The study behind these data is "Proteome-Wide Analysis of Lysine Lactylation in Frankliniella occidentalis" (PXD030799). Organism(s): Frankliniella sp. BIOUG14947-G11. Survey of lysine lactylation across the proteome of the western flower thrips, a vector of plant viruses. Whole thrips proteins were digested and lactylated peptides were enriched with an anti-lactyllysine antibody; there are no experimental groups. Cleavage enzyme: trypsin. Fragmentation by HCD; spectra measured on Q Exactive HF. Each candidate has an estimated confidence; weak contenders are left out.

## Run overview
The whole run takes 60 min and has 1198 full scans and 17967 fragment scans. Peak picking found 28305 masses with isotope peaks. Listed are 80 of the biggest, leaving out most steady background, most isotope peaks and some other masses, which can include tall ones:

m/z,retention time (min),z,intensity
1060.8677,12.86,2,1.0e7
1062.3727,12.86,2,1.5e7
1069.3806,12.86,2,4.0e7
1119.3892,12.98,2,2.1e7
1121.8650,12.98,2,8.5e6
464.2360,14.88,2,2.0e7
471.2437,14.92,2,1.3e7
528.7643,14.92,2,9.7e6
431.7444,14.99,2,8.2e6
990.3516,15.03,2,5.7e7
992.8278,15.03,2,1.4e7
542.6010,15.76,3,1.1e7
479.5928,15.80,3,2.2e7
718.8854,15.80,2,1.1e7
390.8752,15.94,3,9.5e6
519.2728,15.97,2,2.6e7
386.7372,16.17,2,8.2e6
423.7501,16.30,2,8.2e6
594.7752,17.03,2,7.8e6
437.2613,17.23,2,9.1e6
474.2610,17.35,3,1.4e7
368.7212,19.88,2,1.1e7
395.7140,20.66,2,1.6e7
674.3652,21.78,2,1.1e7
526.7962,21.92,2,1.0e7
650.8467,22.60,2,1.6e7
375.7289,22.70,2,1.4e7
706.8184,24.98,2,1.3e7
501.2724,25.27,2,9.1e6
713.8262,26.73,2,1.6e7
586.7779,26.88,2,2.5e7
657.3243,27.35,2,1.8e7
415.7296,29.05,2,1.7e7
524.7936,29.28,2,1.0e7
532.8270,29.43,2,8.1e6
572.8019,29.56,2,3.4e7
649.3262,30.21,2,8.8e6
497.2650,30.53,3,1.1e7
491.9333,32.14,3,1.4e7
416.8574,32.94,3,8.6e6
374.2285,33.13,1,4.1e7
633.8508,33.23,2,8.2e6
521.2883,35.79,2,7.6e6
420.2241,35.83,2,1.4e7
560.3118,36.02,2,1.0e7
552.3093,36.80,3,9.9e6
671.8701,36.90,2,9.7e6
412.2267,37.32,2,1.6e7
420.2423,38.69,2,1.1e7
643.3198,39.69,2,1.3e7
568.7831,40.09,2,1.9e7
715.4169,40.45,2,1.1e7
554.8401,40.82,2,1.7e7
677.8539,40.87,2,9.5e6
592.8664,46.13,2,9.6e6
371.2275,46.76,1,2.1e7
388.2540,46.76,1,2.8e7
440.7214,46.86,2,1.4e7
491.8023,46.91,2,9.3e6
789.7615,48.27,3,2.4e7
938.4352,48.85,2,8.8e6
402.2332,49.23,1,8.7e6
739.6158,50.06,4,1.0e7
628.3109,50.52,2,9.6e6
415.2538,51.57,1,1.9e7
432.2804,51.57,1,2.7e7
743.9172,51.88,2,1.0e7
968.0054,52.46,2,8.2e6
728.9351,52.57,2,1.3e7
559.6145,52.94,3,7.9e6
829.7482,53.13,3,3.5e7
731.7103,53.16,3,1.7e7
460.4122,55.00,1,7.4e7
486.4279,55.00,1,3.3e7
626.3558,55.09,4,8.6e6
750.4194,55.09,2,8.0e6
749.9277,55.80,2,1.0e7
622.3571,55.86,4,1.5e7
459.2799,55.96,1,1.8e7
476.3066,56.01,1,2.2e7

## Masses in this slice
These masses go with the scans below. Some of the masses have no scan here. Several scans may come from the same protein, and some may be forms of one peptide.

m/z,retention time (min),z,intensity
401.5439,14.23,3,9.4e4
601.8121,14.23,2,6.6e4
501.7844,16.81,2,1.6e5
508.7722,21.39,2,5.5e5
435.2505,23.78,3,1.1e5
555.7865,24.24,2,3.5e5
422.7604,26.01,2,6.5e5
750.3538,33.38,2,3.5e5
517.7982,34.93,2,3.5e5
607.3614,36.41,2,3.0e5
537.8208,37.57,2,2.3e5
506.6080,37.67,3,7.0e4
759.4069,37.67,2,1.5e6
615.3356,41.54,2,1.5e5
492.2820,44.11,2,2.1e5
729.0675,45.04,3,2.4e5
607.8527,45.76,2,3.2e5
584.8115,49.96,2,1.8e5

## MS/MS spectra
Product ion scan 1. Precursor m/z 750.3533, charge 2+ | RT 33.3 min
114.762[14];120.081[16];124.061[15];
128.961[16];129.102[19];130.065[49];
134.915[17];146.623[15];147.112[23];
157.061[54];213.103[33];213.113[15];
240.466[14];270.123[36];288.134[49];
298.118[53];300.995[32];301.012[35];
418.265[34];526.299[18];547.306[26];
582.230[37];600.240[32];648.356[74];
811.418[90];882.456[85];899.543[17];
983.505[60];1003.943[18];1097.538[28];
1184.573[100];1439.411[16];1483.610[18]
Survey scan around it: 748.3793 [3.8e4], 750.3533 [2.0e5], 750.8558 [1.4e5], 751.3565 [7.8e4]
Peaks accounted for:
1184.57  y10
811.42  y6
882.46  y7
648.36  y5
983.51  y8
298.12  b2-18
288.13  a2
418.27  y3
600.24  b5-18
1097.54  y9
547.31  y4
147.11  y1
129.10  y1-18
Top candidate: EWSNTAYTEAK[+72.0211]K [probable, 90%]
Protein: ATP synthase subunit b (LOC113208796, A0A6J1SLY4, Frankliniella occidentalis)

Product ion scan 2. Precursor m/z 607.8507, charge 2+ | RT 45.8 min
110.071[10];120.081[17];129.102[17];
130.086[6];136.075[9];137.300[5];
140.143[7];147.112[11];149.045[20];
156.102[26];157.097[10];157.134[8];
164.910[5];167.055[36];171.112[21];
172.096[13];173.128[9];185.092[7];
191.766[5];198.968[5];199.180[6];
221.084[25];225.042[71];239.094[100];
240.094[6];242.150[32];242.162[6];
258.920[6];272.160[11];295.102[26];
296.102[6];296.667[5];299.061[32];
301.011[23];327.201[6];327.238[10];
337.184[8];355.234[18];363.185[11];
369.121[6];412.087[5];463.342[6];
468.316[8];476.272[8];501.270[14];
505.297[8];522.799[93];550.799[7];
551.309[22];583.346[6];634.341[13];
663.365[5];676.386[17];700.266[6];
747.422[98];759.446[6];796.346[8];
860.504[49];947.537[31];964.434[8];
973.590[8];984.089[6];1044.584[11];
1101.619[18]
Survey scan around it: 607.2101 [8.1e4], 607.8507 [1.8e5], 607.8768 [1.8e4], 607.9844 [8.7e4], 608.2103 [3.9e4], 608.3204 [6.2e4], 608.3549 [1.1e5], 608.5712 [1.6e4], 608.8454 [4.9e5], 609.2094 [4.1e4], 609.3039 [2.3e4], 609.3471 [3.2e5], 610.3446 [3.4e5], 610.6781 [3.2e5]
Peaks accounted for:
747.42  y6
522.80  y9(2+)
860.50  y7
947.54  y8
551.31  y10(2+)
171.11  b2
1101.62  y10
129.10  y1-18
676.39  y5
1044.58  y9
147.11  y1
272.16  int SIA
363.19  y3
476.27  y4
337.18  b4-18
130.09  y1-17
Top candidate: LGPSIAK[+72.0211]LTDK [probable, 90%]
Protein: ATP synthase subunit b (LOC113208796, A0A6J1SLY4, Frankliniella occidentalis)

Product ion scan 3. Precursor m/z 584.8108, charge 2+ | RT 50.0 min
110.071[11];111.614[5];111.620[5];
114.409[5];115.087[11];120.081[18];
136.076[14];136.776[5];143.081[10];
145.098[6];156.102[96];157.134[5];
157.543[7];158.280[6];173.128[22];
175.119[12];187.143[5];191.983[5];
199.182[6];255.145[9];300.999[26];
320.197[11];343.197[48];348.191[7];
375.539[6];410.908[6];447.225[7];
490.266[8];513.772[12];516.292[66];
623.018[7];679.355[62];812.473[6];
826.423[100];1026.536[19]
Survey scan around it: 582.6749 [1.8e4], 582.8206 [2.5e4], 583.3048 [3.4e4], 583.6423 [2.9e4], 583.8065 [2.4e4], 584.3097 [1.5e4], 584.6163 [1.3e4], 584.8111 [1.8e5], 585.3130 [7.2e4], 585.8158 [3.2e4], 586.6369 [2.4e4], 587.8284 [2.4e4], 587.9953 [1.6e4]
Peaks accounted for:
826.42  y6
516.29  y4
679.36  y5
343.20  b3
1026.54  y7
120.08  imm F
136.08  imm Y
175.12  y1
513.77  y7(2+)
115.09  a2
320.20  int K[+72.0211]F-28
143.08  b2
255.15  y2-17
490.27  b4
348.19  int K[+72.0211]F
Top candidate: AAK[+72.0211]FYPFPR [probable, 90%]
Protein: Protein obstructor-E (LOC113213760, A0A6J1T736, Frankliniella occidentalis)

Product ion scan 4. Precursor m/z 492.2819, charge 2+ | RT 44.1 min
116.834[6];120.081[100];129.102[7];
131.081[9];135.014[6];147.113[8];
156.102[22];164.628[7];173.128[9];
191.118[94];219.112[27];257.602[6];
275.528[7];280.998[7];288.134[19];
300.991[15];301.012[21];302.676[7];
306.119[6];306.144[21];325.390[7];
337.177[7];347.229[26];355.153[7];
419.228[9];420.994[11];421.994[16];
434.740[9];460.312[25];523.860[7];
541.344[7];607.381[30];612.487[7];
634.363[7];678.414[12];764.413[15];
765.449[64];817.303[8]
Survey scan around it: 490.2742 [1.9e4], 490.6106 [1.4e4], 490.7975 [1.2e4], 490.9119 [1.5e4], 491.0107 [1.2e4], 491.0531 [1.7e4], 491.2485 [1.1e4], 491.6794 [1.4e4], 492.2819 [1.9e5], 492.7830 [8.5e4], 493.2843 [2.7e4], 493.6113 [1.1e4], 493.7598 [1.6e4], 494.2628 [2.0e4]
Peaks accounted for:
120.08  imm F
191.12  a2
765.45  y6
607.38  y4
219.11  b2
347.23  y2
460.31  y3
306.14  b3
288.13  b3-18
678.41  y5
419.23  b7(2+)
147.11  y1
129.10  y1-18
Top candidate: AFSAFLK[+72.0211]K [probable, 90%]
Protein: 40S ribosomal protein S19 (LOC113210823, A0A6J1T282, Frankliniella occidentalis)

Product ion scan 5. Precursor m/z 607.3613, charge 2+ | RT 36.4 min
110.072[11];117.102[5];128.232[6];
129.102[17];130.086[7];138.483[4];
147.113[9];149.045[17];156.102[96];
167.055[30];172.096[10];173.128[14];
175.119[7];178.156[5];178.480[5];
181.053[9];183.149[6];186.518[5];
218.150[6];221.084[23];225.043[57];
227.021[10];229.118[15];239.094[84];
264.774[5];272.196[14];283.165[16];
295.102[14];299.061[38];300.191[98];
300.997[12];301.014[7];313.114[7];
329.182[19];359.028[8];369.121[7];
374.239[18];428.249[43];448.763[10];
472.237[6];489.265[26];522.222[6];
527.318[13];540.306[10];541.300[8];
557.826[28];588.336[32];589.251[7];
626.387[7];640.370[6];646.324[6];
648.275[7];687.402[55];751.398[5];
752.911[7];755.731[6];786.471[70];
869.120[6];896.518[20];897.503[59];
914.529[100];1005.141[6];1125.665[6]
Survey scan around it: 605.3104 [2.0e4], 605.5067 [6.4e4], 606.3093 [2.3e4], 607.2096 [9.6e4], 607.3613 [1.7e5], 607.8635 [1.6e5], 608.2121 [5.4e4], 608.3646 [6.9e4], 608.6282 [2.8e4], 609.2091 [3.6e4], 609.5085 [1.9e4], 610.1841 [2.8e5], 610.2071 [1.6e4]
Peaks accounted for:
914.53  y8
300.19  b2
786.47  y7
897.50  y8-17
687.40  y6
428.25  b3
588.34  y5
557.83  y9(2+)
489.27  y4
896.52  y8-18
329.18  int K[+72.0211]Q
374.24  y3
129.10  y1-18
283.17  b2-17
272.20  a2
527.32  b4
448.76  y8-18(2+)
147.11  y1
626.39  b5
130.09  y1-17
472.24  y4-17
Top candidate: VK[+72.0211]QVVVDNLK [probable, 90%]
Protein: ATP-dependent 6-phosphofructokinase (LOC113217647, A0A6J1TJE4, Frankliniella occidentalis)

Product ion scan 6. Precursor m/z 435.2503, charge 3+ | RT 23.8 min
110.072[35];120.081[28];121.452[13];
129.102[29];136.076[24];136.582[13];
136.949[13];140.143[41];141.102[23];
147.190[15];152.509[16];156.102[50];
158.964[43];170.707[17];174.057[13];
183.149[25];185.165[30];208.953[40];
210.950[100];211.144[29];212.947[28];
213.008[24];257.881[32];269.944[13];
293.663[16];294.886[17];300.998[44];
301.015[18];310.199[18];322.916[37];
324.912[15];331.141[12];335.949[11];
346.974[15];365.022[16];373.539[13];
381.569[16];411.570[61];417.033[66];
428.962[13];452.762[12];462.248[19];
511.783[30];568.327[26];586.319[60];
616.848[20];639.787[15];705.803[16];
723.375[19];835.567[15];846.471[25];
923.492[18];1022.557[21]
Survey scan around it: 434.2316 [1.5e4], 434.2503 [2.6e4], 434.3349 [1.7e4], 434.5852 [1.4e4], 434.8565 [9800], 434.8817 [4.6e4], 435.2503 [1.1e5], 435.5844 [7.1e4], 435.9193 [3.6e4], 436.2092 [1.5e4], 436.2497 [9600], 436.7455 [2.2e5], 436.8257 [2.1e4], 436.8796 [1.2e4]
Peaks accounted for:
411.57  y10(3+)
586.32  y5
110.07  imm H
511.78  y8(2+)
129.10  y1-18
568.33  y9(2+)
141.10  a2
1022.56  y8
616.85  y10(2+)
462.25  y7(2+)
723.38  y6
923.49  y7
293.66  y5(2+)
Top candidate: APIVK[+72.0211]HPDNLK [probable, 90%]
Protein: Uncharacterized protein LOC113218353 (LOC113218353, A0A9C6XRH0, Frankliniella occidentalis)

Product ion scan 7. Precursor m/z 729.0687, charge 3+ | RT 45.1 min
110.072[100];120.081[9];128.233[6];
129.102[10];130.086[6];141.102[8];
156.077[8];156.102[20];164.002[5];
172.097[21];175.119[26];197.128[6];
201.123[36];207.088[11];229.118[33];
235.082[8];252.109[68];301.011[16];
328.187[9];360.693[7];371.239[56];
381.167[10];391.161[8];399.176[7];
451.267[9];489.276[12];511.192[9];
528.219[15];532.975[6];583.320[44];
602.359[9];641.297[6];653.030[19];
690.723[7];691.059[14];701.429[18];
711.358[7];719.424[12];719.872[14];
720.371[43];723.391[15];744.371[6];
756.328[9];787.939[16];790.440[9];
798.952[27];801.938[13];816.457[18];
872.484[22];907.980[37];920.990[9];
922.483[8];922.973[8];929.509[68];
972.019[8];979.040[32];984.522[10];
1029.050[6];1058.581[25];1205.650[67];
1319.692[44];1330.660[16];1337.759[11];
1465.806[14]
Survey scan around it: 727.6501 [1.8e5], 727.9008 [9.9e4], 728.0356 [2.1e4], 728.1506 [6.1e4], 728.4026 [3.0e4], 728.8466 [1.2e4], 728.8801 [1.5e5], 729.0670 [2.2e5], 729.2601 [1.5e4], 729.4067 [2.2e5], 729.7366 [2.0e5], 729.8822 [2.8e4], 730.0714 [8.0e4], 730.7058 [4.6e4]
Peaks accounted for:
110.07  imm H
929.51  y15(2+)
371.24  y3
583.32  y5
720.37  y6
907.98  b15(2+)
201.12  a2
229.12  b2
979.04  y16(2+)
798.95  y13(2+)
175.12  y1
872.48  y14(2+)
653.03  y16(3+)
723.39  p-17(3+)
691.06  y17(3+) 13C
1465.81  b12
801.94  b13(2+)
1337.76  b11
920.99  y15-17(2+)
328.19  b3
120.08  imm F
790.44  y13-17(2+)
922.48  b8-17
690.72  y17(3+)
360.69  y6(2+)
197.13  int PV
Top candidate: DLVNFPRPVVK[+72.0211]QHPDPVR [favoured, 80%]
Protein: ATP synthase subunit b (LOC113208796, A0A6J1SLY4, Frankliniella occidentalis), if the peptide is right

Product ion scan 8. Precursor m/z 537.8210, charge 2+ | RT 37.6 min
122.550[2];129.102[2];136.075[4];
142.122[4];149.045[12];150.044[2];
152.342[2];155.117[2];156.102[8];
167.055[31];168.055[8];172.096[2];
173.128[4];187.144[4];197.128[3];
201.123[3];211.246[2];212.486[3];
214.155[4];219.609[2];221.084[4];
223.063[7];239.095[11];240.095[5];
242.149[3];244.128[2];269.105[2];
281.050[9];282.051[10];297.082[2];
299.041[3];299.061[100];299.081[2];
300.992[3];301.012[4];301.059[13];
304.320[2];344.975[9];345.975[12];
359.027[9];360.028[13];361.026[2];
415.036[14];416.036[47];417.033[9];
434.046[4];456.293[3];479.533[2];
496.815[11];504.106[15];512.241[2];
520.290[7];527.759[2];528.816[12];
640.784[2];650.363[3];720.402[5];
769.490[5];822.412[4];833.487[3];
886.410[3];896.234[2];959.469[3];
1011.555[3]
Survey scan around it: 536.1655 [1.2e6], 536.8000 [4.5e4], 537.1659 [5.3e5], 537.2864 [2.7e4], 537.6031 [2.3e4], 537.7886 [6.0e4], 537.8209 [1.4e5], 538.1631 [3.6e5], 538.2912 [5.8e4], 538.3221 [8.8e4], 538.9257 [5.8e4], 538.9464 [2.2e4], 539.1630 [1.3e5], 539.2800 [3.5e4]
Peaks accounted for:
528.82  p-18(2+)
520.29  y4
720.40  y5
214.16  a2
833.49  y6
242.15  b2
Top candidate: QLIK[+72.0211]TLMR [uncertain, 40%]
Protein: ABC-type xenobiotic transporter (LOC113213001, A0A6J1T7N3, Frankliniella occidentalis), if the peptide is right

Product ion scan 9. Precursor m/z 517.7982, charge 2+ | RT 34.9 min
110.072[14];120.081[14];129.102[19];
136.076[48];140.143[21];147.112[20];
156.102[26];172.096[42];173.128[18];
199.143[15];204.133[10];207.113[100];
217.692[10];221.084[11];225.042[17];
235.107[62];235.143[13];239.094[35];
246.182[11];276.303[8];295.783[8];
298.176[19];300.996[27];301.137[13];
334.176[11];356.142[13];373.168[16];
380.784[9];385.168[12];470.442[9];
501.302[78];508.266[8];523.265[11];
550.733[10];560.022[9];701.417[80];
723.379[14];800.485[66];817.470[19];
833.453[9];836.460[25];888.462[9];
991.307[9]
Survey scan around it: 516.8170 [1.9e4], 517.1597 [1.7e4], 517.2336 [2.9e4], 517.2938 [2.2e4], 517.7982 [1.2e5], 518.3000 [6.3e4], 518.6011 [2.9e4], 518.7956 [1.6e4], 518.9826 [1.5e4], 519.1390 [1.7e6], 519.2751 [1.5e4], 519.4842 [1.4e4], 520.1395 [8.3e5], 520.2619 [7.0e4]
Peaks accounted for:
207.11  a2
701.42  y6
501.30  y4
800.49  y7
235.11  b2
136.08  imm Y
147.11  y1
298.18  int PK[+72.0211]
129.10  y1-18
334.18  b3
204.13  y2
Top candidate: AYVSLPK[+72.0211]GK [probable, 90%]
Protein: 40S ribosomal protein S4 (LOC113202218, A0A6J1RUU1, Frankliniella occidentalis)

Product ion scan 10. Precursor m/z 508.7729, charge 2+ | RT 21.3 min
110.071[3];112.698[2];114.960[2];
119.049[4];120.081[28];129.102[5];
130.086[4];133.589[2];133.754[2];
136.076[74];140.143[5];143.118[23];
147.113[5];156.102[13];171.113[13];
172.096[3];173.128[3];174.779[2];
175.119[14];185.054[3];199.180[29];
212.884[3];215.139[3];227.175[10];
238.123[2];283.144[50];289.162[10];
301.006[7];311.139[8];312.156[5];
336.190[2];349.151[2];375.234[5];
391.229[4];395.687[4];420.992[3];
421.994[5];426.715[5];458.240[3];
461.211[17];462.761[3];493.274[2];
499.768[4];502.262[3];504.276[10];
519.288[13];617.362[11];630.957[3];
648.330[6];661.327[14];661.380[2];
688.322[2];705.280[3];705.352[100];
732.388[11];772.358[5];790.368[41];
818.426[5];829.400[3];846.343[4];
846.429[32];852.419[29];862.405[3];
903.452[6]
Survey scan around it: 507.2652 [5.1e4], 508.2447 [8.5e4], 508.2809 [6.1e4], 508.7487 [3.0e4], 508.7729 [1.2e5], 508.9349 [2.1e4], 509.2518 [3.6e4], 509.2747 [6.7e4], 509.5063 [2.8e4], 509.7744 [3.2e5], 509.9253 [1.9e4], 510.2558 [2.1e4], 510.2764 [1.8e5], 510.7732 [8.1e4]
Peaks accounted for:
790.37  y7
199.18  a2
461.21  y5
175.12  y1
661.33  y6
227.18  b2
289.16  y3
903.45  y8
772.36  y7-18
395.69  y7(2+)
499.77  p-18(2+)
Top candidate: LIEK[+72.0211]GDGGR [probable, 90%]
Protein: 40S ribosomal protein S19 (LOC113210823, A0A6J1T282, Frankliniella occidentalis)

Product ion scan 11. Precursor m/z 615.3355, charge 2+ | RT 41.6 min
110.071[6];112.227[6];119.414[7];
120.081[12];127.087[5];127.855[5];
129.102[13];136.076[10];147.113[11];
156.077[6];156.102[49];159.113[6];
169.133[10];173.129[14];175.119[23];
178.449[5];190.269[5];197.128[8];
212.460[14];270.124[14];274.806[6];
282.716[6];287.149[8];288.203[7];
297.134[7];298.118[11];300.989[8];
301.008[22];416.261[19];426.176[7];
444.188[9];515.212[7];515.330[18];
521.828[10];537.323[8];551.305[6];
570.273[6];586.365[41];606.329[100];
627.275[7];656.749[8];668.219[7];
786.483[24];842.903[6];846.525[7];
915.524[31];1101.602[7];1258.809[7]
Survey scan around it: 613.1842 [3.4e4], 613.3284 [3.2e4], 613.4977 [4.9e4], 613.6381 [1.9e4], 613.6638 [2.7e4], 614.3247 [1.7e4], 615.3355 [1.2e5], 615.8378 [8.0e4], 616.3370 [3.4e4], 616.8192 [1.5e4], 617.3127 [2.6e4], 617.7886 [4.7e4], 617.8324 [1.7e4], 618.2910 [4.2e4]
Peaks accounted for:
606.33  p-18(2+)
586.37  y5
915.52  y7
786.48  y6
175.12  y1
416.26  y3
515.33  y4
298.12  b2-17
444.19  b3
287.15  a2
297.13  b2-18
627.28  b4-17
288.20  y2
426.18  b3-18
1101.60  y8
551.31  y8(2+)
Top candidate: QWEK[+72.0211]AVQLR [probable, 90%]
Protein: ATP-dependent 6-phosphofructokinase (LOC113217647, A0A6J1TJE4, Frankliniella occidentalis)

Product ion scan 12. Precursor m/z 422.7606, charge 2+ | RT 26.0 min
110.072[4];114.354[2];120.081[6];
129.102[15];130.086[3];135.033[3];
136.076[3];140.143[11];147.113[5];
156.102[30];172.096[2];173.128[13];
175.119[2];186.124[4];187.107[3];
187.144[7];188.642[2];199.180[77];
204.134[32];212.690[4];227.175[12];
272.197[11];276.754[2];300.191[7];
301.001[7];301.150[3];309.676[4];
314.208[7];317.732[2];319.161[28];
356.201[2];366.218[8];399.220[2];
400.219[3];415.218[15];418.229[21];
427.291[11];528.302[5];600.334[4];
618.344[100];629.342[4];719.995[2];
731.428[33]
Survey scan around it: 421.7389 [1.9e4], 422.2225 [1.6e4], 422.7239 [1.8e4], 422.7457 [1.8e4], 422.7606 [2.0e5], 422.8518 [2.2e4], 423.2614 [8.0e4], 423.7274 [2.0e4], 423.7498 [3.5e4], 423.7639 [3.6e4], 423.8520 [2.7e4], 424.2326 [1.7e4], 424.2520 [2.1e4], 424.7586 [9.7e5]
Peaks accounted for:
618.34  y5
199.18  a2
731.43  y6
204.13  y2
319.16  y3
418.23  y4
129.10  y1-18
415.22  int K[+72.0211]VD
227.18  b2
427.29  b3
272.20  int K[+72.0211]V-28
366.22  y6(2+)
314.21  int IK[+72.0211]
300.19  int K[+72.0211]V
147.11  y1
528.30  int IK[+72.0211]VD
186.12  y2-18
309.68  y5(2+)
600.33  y5-18
187.11  y2-17
400.22  y4-18
130.09  y1-17
301.15  y3-18
Top candidate: LIK[+72.0211]VDGK [probable, 90%]
Protein: 40S ribosomal protein S4 (LOC113202218, A0A6J1RUU1, Frankliniella occidentalis)

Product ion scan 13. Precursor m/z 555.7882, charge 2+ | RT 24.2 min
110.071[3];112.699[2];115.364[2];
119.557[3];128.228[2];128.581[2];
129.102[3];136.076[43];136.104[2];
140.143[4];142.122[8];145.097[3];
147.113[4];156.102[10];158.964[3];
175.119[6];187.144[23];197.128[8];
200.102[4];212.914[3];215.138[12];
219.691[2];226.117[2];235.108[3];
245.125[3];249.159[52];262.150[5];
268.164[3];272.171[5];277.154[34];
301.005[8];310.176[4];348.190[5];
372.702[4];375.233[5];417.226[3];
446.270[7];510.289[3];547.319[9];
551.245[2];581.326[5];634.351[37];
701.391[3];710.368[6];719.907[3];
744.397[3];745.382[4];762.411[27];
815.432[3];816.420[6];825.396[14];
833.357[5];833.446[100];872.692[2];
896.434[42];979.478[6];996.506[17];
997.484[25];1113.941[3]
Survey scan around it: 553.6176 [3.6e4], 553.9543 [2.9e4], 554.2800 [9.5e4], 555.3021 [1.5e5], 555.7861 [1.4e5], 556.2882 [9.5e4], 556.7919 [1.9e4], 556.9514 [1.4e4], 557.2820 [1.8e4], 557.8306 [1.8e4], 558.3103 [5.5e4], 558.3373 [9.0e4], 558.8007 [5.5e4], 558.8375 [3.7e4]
Peaks accounted for:
136.08  imm Y
896.43  y7
997.48  y8
187.14  a2
825.40  y6
215.14  b2
197.13  b2-18
710.37  y5
979.48  y8-18
581.33  y4
147.11  y1
310.18  y2
129.10  y1-18
510.29  y3
268.16  b3-18
Top candidate: ITADEAK[+72.0211]YK [probable, 90%]
Protein: 40S ribosomal protein S4 (LOC113202218, A0A6J1RUU1, Frankliniella occidentalis)

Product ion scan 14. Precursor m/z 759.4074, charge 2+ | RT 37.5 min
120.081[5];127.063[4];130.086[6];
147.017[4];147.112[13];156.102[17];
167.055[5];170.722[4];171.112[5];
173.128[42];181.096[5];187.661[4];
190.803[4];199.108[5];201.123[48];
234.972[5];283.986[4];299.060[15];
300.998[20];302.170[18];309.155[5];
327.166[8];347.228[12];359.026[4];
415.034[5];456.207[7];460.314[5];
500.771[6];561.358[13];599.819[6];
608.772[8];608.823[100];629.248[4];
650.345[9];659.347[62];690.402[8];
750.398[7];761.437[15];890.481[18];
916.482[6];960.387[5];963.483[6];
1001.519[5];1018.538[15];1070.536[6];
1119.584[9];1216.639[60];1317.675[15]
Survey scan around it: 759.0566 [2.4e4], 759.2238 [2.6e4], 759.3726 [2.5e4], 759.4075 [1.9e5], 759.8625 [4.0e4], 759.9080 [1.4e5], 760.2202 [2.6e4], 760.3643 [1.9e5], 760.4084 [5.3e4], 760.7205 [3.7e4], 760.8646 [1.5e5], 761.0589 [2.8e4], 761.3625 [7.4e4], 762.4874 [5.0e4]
Peaks accounted for:
608.82  y10(2+)
659.35  y11(2+)
1216.64  y10
201.12  b2
173.13  a2
302.17  b3
890.48  y7
1018.54  y8
1317.68  y11
761.44  y6
147.11  y1
561.36  y4
347.23  y2
1119.58  y9
650.35  y11-18(2+)
690.40  y5
327.17  int PTQ
750.40  p-18(2+)
456.21  int PTQE
130.09  y1-17
599.82  y10-18(2+)
500.77  y8-18(2+)
171.11  int TP-28
199.11  int TP
1001.52  y8-17
309.16  int PTQ-18
460.31  y3
181.10  int TP-18
Top candidate: SITPTQEAETLK[+72.0211]K [probable, 90%]
Protein: ATP synthase subunit b (LOC113208796, A0A6J1SLY4, Frankliniella occidentalis)

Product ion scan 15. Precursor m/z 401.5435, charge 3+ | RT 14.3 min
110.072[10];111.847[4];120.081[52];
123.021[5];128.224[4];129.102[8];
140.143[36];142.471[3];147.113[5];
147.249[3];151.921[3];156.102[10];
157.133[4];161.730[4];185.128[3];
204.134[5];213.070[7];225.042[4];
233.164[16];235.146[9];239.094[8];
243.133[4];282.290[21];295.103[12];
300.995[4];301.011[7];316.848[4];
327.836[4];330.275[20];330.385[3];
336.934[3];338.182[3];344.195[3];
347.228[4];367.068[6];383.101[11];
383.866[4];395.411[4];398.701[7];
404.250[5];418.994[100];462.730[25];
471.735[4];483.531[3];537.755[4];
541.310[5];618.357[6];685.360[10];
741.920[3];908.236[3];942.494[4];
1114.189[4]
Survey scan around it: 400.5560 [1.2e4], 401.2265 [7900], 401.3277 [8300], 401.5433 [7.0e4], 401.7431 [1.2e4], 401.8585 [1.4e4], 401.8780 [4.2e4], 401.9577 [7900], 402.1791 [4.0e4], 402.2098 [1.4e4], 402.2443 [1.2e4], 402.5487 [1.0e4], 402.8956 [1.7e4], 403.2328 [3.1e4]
Peaks accounted for:
120.08  imm F
462.73  y8-18(2+)
233.16  a2
110.07  imm H
685.36  y6
129.10  y1-18
398.70  y7-17(2+)
147.11  y1
404.25  y3
204.13  y2
541.31  y4
471.74  y8(2+)
Top candidate: FIEQGSHK[+72.0211]GK [probable, 90%]
Protein: ATP-dependent 6-phosphofructokinase (LOC113217647, A0A6J1TJE4, Frankliniella occidentalis)

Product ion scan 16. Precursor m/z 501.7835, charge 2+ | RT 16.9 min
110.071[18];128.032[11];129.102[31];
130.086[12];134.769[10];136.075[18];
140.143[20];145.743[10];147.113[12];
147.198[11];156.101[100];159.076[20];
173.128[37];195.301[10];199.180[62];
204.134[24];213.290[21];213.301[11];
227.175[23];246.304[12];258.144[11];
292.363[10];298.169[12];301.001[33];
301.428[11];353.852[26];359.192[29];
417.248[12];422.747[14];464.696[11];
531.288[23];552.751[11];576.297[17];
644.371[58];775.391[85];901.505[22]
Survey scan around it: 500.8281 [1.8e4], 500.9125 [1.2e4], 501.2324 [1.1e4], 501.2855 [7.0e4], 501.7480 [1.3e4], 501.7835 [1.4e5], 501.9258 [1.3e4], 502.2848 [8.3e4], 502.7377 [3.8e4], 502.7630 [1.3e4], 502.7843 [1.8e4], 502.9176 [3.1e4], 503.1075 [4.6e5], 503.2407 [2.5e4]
Peaks accounted for:
644.37  y6
129.10  y1-18
359.19  b3
204.13  y2
531.29  y5
901.51  y8
159.08  b2
422.75  y7(2+)
147.11  y1
417.25  y4
130.09  y1-17
Top candidate: TGK[+72.0211]INNVGK [probable, 90%]
Protein: Fatty acid synthase (LOC113217410, A0A9C6XB73, Frankliniella occidentalis)

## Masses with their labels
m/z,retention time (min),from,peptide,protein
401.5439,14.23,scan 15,FIEQGSHK[+72.0211]GK,ATP-dependent 6-phosphofructokinase (A0A6J1TJE4)
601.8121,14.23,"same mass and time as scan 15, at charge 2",FIEQGSHK[+72.0211]GK,ATP-dependent 6-phosphofructokinase (A0A6J1TJE4)
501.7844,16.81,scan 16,TGK[+72.0211]INNVGK,Fatty acid synthase (A0A9C6XB73)
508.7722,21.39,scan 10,LIEK[+72.0211]GDGGR,40S ribosomal protein S19 (A0A6J1T282)
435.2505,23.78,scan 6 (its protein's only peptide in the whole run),APIVK[+72.0211]HPDNLK,Uncharacterized protein LOC113218353 (A0A9C6XRH0) (rests on one peptide)
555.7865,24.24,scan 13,ITADEAK[+72.0211]YK,40S ribosomal protein S4 (A0A6J1RUU1)
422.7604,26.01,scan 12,LIK[+72.0211]VDGK,40S ribosomal protein S4 (A0A6J1RUU1)
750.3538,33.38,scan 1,EWSNTAYTEAK[+72.0211]K,ATP synthase subunit b (A0A6J1SLY4)
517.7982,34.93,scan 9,AYVSLPK[+72.0211]GK,40S ribosomal protein S4 (A0A6J1RUU1)
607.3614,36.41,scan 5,VK[+72.0211]QVVVDNLK,ATP-dependent 6-phosphofructokinase (A0A6J1TJE4)
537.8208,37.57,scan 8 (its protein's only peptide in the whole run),QLIK[+72.0211]TLMR (only a guess),"ABC-type xenobiotic transporter (A0A6J1T7N3), if the peptide is right (rests on one peptide)"
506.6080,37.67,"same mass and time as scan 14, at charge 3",SITPTQEAETLK[+72.0211]K,ATP synthase subunit b (A0A6J1SLY4)
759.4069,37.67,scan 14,SITPTQEAETLK[+72.0211]K,ATP synthase subunit b (A0A6J1SLY4)
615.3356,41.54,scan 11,QWEK[+72.0211]AVQLR,ATP-dependent 6-phosphofructokinase (A0A6J1TJE4)
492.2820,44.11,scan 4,AFSAFLK[+72.0211]K,40S ribosomal protein S19 (A0A6J1T282)
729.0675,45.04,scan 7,DLVNFPRPVVK[+72.0211]QHPDPVR (uncertain),"ATP synthase subunit b (A0A6J1SLY4), if the peptide is right"
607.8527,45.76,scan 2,LGPSIAK[+72.0211]LTDK,ATP synthase subunit b (A0A6J1SLY4)
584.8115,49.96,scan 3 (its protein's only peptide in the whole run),AAK[+72.0211]FYPFPR,Protein obstructor-E (A0A6J1T736) (rests on one peptide)

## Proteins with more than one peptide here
- Scans 1, 2 and 14: 3 peptides of ATP synthase subunit b (LOC113208796, A0A6J1SLY4, Frankliniella occidentalis). These scans cover residues 142-152, 210-221 and 252-264 of its 276 residues. Scan 7 may belong here too.
- Scans 4 and 10: 2 peptides of 40S ribosomal protein S19 (LOC113210823, A0A6J1T282, Frankliniella occidentalis). These scans cover residues 17-24 and 112-120 of its 167 residues.
- Scans 5, 11 and 15: 3 peptides of ATP-dependent 6-phosphofructokinase (LOC113217647, A0A6J1TJE4, Frankliniella occidentalis). These scans cover residues 9-18, 281-290 and 368-376 of its 802 residues.
- Scans 9, 12 and 13: 3 peptides of 40S ribosomal protein S4 (LOC113202218, A0A6J1RUU1, Frankliniella occidentalis). These scans cover residues 69-75, 114-122 and 234-242 of its 263 residues.